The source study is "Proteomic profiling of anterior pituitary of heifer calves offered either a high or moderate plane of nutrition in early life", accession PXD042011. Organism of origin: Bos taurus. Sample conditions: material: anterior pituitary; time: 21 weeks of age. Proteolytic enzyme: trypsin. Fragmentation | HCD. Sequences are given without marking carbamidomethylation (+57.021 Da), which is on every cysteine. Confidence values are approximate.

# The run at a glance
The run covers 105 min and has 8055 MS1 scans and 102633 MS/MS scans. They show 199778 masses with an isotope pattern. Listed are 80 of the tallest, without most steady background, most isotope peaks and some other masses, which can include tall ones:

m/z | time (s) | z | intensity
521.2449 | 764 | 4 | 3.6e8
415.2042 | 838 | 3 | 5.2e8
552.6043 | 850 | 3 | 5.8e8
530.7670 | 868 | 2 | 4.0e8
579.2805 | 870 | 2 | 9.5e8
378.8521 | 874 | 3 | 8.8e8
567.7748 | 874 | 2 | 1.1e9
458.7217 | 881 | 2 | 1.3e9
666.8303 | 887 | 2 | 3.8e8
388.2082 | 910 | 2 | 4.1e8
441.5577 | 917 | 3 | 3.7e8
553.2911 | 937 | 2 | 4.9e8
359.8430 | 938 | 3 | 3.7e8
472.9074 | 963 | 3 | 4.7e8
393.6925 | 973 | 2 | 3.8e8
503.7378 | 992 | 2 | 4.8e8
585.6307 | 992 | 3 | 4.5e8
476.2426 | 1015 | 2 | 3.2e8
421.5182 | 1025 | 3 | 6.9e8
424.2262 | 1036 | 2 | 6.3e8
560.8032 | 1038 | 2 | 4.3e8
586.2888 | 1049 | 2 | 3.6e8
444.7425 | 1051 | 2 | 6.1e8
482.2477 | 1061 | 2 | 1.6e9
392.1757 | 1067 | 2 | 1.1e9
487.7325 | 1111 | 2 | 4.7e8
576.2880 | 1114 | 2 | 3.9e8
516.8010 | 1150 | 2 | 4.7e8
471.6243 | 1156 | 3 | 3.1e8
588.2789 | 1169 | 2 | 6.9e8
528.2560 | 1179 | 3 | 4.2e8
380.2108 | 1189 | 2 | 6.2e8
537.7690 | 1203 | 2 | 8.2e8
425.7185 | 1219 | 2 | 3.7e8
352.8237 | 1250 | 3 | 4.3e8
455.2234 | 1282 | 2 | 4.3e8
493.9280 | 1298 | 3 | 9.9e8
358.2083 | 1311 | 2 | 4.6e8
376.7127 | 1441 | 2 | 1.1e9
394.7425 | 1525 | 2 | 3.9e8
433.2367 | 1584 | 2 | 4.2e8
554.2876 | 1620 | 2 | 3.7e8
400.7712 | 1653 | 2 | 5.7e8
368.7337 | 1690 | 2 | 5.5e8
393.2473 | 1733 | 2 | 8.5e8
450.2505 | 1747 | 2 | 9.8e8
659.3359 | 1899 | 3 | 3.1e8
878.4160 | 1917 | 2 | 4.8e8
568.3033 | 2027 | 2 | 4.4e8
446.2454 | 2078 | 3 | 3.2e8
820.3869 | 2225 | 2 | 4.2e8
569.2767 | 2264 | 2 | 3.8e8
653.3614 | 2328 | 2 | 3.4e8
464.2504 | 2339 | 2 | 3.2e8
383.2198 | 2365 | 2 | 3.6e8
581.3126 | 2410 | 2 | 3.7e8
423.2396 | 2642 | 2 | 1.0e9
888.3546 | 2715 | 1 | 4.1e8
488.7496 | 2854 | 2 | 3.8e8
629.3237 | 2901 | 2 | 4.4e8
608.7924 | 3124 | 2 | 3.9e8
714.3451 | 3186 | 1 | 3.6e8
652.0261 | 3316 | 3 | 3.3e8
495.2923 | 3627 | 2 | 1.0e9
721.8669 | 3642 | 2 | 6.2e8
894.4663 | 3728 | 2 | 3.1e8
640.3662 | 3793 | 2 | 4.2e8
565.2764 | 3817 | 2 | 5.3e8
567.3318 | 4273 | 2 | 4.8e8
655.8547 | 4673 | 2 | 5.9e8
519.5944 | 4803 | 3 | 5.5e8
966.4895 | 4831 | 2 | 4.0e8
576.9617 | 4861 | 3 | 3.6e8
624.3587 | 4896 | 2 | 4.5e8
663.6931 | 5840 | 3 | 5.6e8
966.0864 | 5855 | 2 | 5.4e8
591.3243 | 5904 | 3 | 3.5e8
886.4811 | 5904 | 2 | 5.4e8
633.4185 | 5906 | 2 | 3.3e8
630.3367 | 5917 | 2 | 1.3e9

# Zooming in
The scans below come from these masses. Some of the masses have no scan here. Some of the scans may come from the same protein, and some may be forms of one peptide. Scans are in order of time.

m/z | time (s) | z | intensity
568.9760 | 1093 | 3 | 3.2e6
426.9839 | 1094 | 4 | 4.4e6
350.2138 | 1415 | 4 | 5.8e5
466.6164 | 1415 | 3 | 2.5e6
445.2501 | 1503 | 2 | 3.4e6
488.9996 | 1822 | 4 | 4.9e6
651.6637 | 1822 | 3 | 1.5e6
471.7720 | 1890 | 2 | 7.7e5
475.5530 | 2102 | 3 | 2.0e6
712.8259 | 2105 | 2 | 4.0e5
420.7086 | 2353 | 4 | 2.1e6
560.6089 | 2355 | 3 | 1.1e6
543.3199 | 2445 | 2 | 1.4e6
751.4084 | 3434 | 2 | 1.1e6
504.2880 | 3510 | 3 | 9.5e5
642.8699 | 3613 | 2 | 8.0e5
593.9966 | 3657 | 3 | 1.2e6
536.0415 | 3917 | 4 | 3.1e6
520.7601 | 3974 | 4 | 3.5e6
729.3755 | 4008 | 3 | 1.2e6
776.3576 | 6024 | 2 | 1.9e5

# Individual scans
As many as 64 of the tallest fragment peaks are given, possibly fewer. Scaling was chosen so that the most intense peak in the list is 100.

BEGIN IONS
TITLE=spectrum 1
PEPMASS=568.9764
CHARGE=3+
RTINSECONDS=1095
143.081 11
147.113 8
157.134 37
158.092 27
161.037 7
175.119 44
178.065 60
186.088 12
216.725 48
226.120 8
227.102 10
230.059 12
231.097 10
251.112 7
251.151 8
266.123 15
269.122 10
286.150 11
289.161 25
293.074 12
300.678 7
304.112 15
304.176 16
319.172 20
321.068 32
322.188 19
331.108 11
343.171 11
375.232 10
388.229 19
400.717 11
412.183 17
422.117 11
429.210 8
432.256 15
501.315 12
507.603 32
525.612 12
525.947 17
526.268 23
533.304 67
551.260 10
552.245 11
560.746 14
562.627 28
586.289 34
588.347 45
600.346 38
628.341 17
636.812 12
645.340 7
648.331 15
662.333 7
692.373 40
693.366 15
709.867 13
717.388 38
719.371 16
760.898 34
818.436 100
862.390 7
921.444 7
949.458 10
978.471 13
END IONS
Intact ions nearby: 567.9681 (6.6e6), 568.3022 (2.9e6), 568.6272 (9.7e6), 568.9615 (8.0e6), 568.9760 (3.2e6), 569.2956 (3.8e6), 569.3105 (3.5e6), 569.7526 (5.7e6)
Annotated peaks: [(175.12, "y1+ +R"), (375.23, "y3+ +SL"), (600.35, "y5+ +PQ"), (300.68, "y5++"), (628.34, "y10++"), (692.37, "y11++ +Q"), (760.90, "y12++ +H"), (507.60, "y12+++"), (322.19, "b3+ +ALH"), (158.09, "y1-NH3+"), (304.18, "b3-H2O+"), (157.13, "a2+")]
Proposed peptides:
1. ALHQLRQEEPQSLR, probable
Protein: Protein PML (PML, A0A3Q1M8R6)
Looks chimeric with: CCTESLVNR/2 at m/z 569.75, with y2+ 289.16, b2+ 321.07, y3+ 388.23, b3+ 422.12, y4+ 501.32, y5+ 588.35, y6+ 717.39, y7+ 818.44, y8+ 978.47

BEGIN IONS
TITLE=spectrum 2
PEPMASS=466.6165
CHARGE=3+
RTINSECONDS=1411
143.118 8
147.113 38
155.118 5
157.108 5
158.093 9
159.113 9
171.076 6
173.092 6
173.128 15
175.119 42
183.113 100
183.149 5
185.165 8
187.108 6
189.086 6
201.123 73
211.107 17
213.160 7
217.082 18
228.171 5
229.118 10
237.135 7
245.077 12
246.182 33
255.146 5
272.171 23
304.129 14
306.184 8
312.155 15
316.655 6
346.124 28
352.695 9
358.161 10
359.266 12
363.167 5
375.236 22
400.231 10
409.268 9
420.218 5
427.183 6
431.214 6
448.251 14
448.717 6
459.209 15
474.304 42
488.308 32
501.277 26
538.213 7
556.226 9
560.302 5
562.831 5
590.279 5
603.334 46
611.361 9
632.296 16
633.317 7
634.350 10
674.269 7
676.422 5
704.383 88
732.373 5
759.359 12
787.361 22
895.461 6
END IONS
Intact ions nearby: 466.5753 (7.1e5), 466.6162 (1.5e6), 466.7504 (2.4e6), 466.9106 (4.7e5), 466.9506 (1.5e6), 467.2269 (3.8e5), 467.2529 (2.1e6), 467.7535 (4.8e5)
Annotated peaks: [(175.12, "y1+ +R"), (448.25, "y4+ +SSV"), (634.35, "y6+ +SV"), (157.11, "b2++ +RR"), (562.83, "b11++"), (158.09, "y1-NH3+"), (409.27, "b3-NH3+"), (676.42, "b6-NH3+")]
Proposed peptides:
1. RRLPLGASVSSVR, probable
Protein: SEC23-interacting protein (SEC23IP, A0AAA9TNE8)

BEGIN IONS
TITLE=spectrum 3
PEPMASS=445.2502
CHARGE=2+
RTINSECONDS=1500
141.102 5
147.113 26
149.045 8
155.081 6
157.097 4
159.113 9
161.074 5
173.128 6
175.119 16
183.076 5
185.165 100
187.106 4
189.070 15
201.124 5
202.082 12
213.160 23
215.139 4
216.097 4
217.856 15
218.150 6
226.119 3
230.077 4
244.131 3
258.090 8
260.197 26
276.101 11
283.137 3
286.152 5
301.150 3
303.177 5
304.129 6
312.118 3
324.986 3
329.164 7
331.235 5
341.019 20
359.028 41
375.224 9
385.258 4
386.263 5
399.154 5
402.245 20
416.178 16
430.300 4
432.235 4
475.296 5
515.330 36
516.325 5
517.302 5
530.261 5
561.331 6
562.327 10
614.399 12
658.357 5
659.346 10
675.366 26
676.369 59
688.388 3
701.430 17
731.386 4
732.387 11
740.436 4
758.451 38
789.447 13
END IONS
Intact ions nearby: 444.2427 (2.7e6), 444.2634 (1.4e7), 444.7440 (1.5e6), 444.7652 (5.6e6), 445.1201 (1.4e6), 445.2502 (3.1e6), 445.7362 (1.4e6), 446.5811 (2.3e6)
Annotated peaks: [(175.12, "y1+ +R"), (303.18, "y2+ +Q"), (402.25, "y3+ +V"), (515.33, "y4+ +L"), (614.40, "y5+ +V"), (701.43, "y6+ +S"), (758.45, "y7+ +G"), (189.07, "b2+ +MG"), (276.10, "b3+ +S"), (286.15, "y2-NH3+"), (740.44, "y7-H2O+"), (258.09, "b3-H2O+"), (161.07, "a2+"), (226.12, "int(GSV-H2O)"), (244.13, "int(GSV)")]
Proposed peptides:
1. MGSVLVQR, secure
Protein: Protein PML (PML, A0A3Q1M8R6)

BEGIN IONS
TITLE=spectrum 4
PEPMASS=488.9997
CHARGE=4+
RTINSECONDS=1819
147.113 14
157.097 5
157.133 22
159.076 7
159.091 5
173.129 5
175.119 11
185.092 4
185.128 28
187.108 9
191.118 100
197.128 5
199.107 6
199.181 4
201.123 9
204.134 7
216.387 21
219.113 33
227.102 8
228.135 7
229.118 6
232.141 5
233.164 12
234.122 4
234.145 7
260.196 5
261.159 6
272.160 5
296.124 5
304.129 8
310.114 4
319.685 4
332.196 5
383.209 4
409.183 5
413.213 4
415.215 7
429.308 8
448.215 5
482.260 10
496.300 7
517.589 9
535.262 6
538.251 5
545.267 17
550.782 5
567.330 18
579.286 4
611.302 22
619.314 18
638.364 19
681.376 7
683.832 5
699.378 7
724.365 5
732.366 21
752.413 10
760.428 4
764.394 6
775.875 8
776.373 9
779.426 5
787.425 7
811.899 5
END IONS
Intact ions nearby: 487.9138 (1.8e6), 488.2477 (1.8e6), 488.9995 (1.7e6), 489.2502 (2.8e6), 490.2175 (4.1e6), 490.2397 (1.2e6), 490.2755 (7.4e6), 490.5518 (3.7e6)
Annotated peaks: [(147.11, "y1+ +K"), (204.13, "y2+ +G"), (699.38, "y7+"), (550.78, "y10++ +MNR"), (619.31, "y11++ +H"), (413.21, "y11+++"), (683.83, "y12++ +E"), (732.37, "y13++ +P"), (775.88, "y14++ +S"), (517.59, "y14+++"), (219.11, "b2+ +AF"), (332.20, "b3+ +L"), (187.11, "y2-NH3+"), (724.37, "b13-NH3++"), (191.12, "a2+"), (272.16, "int(LAS)"), (776.37, "y14++ 13C")]
Proposed peptides:
1. AFLASPEHMNRPINGNGK, secure
Protein: Glutathione S-transferase P (GSTP1, P28801)

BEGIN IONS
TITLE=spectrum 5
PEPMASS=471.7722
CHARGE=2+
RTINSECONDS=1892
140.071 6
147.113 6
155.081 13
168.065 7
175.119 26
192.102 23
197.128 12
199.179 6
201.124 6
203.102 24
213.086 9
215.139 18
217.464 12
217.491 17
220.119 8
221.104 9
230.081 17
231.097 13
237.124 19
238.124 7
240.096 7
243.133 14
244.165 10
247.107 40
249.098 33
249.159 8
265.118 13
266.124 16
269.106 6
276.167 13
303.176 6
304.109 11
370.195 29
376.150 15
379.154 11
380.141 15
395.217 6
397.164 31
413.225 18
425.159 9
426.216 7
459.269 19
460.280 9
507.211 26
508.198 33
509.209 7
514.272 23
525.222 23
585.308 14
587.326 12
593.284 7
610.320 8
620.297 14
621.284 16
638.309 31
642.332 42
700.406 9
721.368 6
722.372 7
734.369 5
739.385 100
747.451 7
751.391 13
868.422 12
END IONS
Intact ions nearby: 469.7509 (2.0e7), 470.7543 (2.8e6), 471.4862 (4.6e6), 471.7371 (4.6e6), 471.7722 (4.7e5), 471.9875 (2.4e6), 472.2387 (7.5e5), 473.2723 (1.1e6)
Annotated peaks: [(175.12, "y1+ +R"), (303.18, "y3+ +GA"), (459.27, "y5+ +GV"), (587.33, "y6+ +Q"), (700.41, "y7+ +L"), (243.13, "b2+ +EL"), (751.39, "b8-NH3+"), (215.14, "a2+")]
Proposed peptides:
1. ELLQGVGAR, probable
Protein: Protein PML (PML, A0A3Q1M8R6)
Looks chimeric with: QHMQLLYTEPGATHTR/4 at m/z 471.49, with b2+ 266.12, y2+ 276.17, b3+ 397.16, y3+ 413.23, y4+ 514.27, b4+ 525.22, y5+ 585.31, b5+ 638.31, y6+ 642.33, y7+ 739.39, y8+ 868.42

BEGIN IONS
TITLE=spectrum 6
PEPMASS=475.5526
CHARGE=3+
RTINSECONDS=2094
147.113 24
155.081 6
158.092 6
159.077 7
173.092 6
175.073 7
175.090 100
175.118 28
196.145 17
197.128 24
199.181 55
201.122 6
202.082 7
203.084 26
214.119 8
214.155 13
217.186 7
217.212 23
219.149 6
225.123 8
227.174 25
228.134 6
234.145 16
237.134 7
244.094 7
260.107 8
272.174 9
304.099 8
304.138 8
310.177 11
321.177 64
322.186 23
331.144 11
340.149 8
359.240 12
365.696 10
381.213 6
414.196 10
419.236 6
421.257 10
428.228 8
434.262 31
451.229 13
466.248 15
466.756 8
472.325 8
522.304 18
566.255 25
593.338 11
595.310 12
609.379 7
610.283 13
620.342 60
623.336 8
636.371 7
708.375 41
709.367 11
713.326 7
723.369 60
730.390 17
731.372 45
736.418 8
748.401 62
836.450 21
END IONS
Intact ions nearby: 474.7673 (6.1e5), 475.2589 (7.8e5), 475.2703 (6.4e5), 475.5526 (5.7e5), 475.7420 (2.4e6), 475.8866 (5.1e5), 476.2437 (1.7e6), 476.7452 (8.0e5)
Annotated peaks: [(175.12, "y1+ +R"), (322.19, "y2+ +F"), (451.23, "y3+ +E"), (566.26, "y4+ +D"), (713.33, "y5+ +F"), (173.09, "b2+ +AT"), (158.09, "y1-NH3+"), (155.08, "b2-H2O+")]
Proposed peptides:
1. ATVHTDSFDEFR, probable
Protein: Protein PML (PML, A0A3Q1M8R6)

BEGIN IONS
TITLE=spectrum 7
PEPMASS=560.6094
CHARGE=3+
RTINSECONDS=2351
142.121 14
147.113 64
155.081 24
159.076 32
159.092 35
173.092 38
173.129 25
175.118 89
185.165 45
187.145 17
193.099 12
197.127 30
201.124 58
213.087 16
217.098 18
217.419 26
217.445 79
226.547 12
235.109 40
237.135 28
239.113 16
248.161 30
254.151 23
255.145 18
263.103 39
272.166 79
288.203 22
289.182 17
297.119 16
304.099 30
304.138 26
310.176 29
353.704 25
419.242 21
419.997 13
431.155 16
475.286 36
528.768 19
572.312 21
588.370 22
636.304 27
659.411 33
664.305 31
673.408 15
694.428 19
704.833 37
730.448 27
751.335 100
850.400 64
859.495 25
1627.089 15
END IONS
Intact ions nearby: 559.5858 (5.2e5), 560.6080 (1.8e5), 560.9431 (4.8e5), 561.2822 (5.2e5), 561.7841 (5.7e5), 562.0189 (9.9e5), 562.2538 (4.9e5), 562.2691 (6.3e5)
Annotated peaks: [(175.12, "y1+ +R"), (289.18, "y4++ +FRV"), (353.70, "y5++ +E"), (636.30, "y10++"), (704.83, "y11++ +H"), (173.09, "b2+ +AT"), (155.08, "b2-H2O+"), (254.15, "b3-H2O+")]
Proposed peptides:
1. ATVHTDSFDEFRVR, probable
Protein: Protein PML (PML, A0A3Q1M8R6)
Looks chimeric with: FDEAAISIQK/2 at m/z 561.30, with y1+ 147.11, b2+ 263.10, y4+ 475.29, y5+ 588.37, y6+ 659.41, y7+ 730.45

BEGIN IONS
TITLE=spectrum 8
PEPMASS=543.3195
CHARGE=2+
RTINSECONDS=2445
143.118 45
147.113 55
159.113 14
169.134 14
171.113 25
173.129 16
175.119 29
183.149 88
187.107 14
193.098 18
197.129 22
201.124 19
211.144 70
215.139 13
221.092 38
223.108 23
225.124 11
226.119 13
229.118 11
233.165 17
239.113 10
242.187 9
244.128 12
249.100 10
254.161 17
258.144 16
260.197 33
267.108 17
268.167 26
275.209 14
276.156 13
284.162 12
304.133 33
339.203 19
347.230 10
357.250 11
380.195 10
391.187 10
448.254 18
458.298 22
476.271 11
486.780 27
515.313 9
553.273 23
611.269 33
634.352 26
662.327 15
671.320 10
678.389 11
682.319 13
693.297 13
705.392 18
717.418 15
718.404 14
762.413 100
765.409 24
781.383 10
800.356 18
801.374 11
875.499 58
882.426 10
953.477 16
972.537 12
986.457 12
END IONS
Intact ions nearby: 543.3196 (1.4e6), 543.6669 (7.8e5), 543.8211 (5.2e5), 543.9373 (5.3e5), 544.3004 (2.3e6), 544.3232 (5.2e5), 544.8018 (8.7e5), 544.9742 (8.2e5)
Against scan 2, this peptide measures about 312.20 Da lighter. Recurring here: scan 2's y1+, y4+ and y6+.
Annotated peaks: [(175.12, "y1+ +R"), (448.25, "y4+ +SSV"), (634.35, "y6+ +SV"), (705.39, "y7+ +A"), (762.41, "y8+ +G"), (875.50, "y9+ +L"), (972.54, "y10+ +P"), (486.78, "y10++"), (211.14, "b2+ +LP"), (183.15, "a2+"), (258.14, "int(ASV)"), (268.17, "int(PLG)"), (339.20, "int(PLGA)")]
Proposed peptides:
1. LPLGASVSSVR, secure
Protein: SEC23-interacting protein (SEC23IP, A0AAA9TNE8)

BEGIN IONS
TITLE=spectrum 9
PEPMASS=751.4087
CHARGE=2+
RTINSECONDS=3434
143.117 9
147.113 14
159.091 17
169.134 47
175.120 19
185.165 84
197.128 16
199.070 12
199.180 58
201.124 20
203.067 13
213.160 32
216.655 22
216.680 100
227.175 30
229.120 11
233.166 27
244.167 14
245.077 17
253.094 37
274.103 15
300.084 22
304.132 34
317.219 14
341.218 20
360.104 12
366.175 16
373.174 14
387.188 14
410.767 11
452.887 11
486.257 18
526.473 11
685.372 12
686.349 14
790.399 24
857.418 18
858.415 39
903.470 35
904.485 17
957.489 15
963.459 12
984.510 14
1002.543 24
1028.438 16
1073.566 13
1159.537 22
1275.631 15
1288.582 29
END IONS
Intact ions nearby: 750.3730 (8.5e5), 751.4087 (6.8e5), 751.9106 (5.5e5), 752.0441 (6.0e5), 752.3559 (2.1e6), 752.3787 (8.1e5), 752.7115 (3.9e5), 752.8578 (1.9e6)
Annotated peaks: [(147.11, "y1+ +K"), (317.22, "y3+ +VA"), (790.40, "y8+"), (903.47, "y9+ +L"), (1002.54, "y10+ +V"), (1073.57, "y11+ +A"), (1275.63, "y13+ +SD"), (227.18, "b2+ +LL"), (201.12, "y2-NH3+"), (387.19, "y8-NH3++"), (686.35, "y14-NH3++"), (199.18, "a2+"), (274.10, "int(SDA)"), (373.17, "int(SDAV)")]
Proposed peptides:
1. LLSDAVLESDAAVAK, secure
Protein: Nucleolar RNA helicase 2 (DDX21, A4FV23)

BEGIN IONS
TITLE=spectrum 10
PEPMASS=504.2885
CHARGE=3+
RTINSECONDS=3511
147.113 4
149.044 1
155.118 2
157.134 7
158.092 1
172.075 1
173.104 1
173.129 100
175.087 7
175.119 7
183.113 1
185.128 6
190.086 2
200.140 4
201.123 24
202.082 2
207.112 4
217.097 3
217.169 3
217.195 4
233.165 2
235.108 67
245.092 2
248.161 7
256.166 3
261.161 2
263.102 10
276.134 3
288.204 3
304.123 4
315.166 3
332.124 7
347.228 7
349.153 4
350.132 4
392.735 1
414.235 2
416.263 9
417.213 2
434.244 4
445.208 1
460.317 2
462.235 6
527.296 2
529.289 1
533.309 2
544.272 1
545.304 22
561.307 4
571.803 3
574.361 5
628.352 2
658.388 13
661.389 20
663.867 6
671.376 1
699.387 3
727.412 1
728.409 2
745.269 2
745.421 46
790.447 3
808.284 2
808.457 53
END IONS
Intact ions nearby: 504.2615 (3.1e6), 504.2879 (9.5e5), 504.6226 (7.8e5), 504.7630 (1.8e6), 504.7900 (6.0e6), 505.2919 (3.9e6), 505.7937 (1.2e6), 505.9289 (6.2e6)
Annotated peaks: [(175.12, "y1+ +R"), (529.29, "y4+ +PWA"), (628.35, "y5+ +V"), (392.74, "y6++ +R"), (571.80, "y10++"), (663.87, "y12++ +AL"), (699.39, "y13++ +A"), (185.13, "b2+ +LA"), (256.17, "b3+ +A"), (158.09, "y1-NH3+"), (157.13, "a2+")]
Proposed peptides:
1. LAALTAADRVPWAR, probable
Protein: Carnitine O-palmitoyltransferase 1, muscle isoform (CPT1A, A0A3Q1M507)

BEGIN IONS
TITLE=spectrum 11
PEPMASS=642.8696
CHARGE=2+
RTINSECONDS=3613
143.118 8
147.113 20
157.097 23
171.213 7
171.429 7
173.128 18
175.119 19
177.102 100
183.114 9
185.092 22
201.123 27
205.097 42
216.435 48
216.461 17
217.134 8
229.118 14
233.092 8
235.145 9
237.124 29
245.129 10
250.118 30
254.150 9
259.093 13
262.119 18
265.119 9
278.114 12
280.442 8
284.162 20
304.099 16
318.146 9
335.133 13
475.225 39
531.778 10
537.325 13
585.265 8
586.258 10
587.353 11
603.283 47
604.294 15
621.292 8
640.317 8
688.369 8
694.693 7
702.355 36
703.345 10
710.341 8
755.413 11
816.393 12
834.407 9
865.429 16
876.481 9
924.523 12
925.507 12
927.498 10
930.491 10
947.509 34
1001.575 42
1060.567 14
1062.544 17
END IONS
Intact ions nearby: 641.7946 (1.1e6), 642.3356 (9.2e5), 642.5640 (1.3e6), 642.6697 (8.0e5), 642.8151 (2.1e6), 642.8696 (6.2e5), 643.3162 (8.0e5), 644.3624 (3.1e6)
Annotated peaks: [(147.11, "y1+ +K"), (587.35, "y6+"), (1001.58, "y10+"), (185.09, "b2+ +SP"), (284.16, "b3+ +V"), (157.10, "a2+")]
Proposed peptides:
1. SPVPFAVANGVVK, probable
Protein: SEC23-interacting protein (SEC23IP, A0AAA9TNE8)

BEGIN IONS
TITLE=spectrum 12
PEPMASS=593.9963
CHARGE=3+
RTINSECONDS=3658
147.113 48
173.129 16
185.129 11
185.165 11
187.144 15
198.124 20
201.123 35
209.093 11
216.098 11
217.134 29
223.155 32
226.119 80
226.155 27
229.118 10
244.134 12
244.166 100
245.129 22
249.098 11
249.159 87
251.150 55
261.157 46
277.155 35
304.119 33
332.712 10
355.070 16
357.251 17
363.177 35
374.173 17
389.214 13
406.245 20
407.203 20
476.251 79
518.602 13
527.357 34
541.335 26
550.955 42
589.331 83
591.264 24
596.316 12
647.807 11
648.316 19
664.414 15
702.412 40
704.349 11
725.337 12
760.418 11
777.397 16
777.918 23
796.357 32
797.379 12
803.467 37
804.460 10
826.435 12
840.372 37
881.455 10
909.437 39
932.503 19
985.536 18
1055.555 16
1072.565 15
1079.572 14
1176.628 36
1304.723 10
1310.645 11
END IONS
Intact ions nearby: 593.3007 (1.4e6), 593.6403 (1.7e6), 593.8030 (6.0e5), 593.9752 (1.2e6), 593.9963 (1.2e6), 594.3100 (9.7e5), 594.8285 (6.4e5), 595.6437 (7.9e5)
Annotated peaks: [(147.11, "y1+ +K"), (261.16, "y2+ +N"), (389.21, "y3+ +Q"), (476.25, "y4+ +S"), (589.33, "y5+ +L"), (702.41, "y6+ +L"), (803.47, "y7+ +T"), (932.50, "y8+ +E"), (1079.57, "y9+ +F"), (1176.63, "y10+ +P"), (226.12, "b2+ +PQ"), (363.18, "b3+ +H"), (1304.72, "b11+"), (760.42, "b13++ +SQ"), (209.09, "b2-NH3+"), (198.12, "a2+"), (374.17, "int(PFE)")]
Proposed peptides:
1. PQHLKPFETLLSQNK, secure
Protein: Glutathione S-transferase P (GSTP1, P28801)

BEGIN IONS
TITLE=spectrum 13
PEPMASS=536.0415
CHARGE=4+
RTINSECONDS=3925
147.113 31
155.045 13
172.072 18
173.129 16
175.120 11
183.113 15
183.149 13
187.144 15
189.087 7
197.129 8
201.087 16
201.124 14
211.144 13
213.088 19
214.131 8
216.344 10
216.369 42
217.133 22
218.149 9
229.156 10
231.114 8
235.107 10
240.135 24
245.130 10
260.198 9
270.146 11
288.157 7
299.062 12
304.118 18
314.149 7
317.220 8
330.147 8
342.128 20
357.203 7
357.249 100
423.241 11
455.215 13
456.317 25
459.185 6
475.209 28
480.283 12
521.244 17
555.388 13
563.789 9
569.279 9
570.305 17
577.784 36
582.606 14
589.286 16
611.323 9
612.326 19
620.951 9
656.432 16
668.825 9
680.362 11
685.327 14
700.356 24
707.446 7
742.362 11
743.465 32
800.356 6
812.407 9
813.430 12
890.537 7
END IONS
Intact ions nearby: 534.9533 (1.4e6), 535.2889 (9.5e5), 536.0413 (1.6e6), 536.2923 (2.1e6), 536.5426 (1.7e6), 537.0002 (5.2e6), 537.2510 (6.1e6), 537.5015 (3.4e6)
Annotated peaks: [(147.11, "y1+ +K"), (260.20, "y2+ +L"), (357.25, "y3+ +P"), (456.32, "y4+ +V"), (555.39, "y5+ +V"), (656.43, "y6+ +T"), (743.47, "y7+ +S"), (890.54, "y8+ +F"), (214.13, "b2+ +GR"), (475.21, "b4+ +TC"), (700.36, "b6+ +PK"), (521.24, "b9++ +PDE"), (577.78, "b10++ +L"), (270.15, "int(STV-H2O)"), (288.16, "int(STV)"), (342.13, "int(PDE)"), (455.22, "int(PDEL)"), (680.36, "int(PKPDEL)")]
Proposed peptides:
1. GRTCPKPDELPFSTVVPLK, secure
Protein: Beta-2-glycoprotein 1 (APOH, P17690)

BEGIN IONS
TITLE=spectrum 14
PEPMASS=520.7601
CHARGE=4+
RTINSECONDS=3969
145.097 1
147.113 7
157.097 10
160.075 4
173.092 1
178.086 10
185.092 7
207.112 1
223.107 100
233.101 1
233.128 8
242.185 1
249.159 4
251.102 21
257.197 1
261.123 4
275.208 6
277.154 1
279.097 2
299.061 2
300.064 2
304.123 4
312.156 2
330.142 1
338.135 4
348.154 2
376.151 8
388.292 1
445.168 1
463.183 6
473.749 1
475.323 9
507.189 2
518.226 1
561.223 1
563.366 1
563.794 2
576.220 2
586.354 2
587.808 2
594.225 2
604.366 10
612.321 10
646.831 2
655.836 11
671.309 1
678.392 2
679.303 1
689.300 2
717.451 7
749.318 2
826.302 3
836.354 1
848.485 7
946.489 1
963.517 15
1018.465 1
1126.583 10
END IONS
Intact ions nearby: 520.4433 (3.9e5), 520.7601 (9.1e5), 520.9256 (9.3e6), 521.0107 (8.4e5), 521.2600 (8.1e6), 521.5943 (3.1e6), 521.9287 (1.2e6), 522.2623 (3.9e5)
Annotated peaks: [(147.11, "y1+ +K"), (563.37, "y4+ +FLR"), (678.39, "y5+ +D"), (946.49, "y7+ +MH"), (473.75, "y7++"), (587.81, "y9++ +LD"), (277.15, "b2+ +LY"), (249.16, "a2+")]
Proposed peptides:
1. LYASDQEVLDMHDFLRK, probable
Protein: Protein PML (PML, A0A3Q1M8R6)
Looks chimeric with: SYSPYDMLESIKK/3 at m/z 520.93, with b2+ 251.10, y2+ 275.21, b3+ 338.14, y3+ 388.29, y4+ 475.32, y5+ 604.37, y6+ 717.45, y7+ 848.49, y8+ 963.52, y9+ 1126.58

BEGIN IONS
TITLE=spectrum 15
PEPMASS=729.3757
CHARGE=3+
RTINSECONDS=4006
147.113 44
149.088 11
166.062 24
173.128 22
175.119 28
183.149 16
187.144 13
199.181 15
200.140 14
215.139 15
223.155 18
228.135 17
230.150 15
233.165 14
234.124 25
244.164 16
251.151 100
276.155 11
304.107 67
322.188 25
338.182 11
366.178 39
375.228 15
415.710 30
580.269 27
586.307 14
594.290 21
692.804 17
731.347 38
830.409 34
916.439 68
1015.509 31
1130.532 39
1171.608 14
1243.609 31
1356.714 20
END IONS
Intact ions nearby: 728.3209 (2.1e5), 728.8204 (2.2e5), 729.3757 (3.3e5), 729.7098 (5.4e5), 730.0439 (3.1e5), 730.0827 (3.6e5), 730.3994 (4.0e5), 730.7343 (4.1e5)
Annotated peaks: [(147.11, "y1+ +K"), (276.16, "y2+ +E"), (375.23, "y3+ +V"), (916.44, "y8+"), (1015.51, "y9+ +V"), (1130.53, "y10+ +D"), (1243.61, "y11+ +I"), (1356.71, "y12+ +L"), (251.15, "b2+ +LH"), (366.18, "b3+ +D"), (594.29, "b5+ +VE"), (731.35, "b6+ +H"), (830.41, "b7+ +V"), (415.71, "b7++"), (1171.61, "b10+ +LID"), (586.31, "b10++"), (223.16, "a2+"), (338.18, "a3+")]
Proposed peptides:
1. LHDVEHVLIDVGTGYYVEK, secure
Protein: Prefoldin subunit 5 (PFDN5, Q8HYI9)

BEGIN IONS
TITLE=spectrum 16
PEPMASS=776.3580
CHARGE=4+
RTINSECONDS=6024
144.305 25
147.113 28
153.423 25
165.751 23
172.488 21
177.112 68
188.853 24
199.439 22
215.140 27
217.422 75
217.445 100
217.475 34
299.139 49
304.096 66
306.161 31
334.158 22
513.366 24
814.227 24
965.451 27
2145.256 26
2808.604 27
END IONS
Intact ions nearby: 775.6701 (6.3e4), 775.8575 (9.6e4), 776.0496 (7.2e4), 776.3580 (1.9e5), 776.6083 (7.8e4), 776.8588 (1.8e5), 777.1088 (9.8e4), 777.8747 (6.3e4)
Annotated peaks: no ion series assigned
Proposed peptides: not identified

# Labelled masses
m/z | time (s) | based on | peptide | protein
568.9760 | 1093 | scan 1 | ALHQLRQEEPQSLR | PML
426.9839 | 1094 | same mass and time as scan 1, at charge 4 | ALHQLRQEEPQSLR | PML
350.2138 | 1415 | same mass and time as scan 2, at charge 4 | RRLPLGASVSSVR | SEC23IP
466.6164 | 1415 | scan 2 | RRLPLGASVSSVR | SEC23IP
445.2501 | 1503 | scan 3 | MGSVLVQR | PML
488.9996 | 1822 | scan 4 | AFLASPEHMNRPINGNGK | GSTP1
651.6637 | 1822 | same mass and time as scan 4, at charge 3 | AFLASPEHMNRPINGNGK | GSTP1
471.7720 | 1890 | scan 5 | ELLQGVGAR | PML
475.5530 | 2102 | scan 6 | ATVHTDSFDEFR | PML
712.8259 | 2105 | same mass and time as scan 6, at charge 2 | ATVHTDSFDEFR | PML
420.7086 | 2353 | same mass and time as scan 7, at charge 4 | ATVHTDSFDEFRVR | PML
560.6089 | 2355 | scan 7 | ATVHTDSFDEFRVR | PML
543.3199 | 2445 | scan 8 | LPLGASVSSVR | SEC23IP
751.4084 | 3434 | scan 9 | LLSDAVLESDAAVAK | DDX21
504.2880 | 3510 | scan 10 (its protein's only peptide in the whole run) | LAALTAADRVPWAR | CPT1A (rests on one peptide)
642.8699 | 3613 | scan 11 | SPVPFAVANGVVK | SEC23IP
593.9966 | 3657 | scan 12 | PQHLKPFETLLSQNK | GSTP1
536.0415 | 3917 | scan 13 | GRTCPKPDELPFSTVVPLK | APOH
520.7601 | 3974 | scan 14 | LYASDQEVLDMHDFLRK | PML
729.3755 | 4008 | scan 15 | LHDVEHVLIDVGTGYYVEK | PFDN5
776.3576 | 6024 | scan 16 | unknown | -

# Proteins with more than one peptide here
- Scans 1, 3, 5, 6, 7 and 14: 6 peptides of Protein PML (PML, A0A3Q1M8R6). These scans cover residues 296-304, 328-335 and 338-382 of its 871 residues.
- Scans 2, 8 and 11: 3 peptides of SEC23-interacting protein (SEC23IP, A0AAA9TNE8). These scans cover residues 568-580 and 713-725 of its 966 residues.
- Scans 4 and 12: 2 peptides of Glutathione S-transferase P (GSTP1, P28801). These scans cover residues 124-138 and 192-209 of its 210 residues.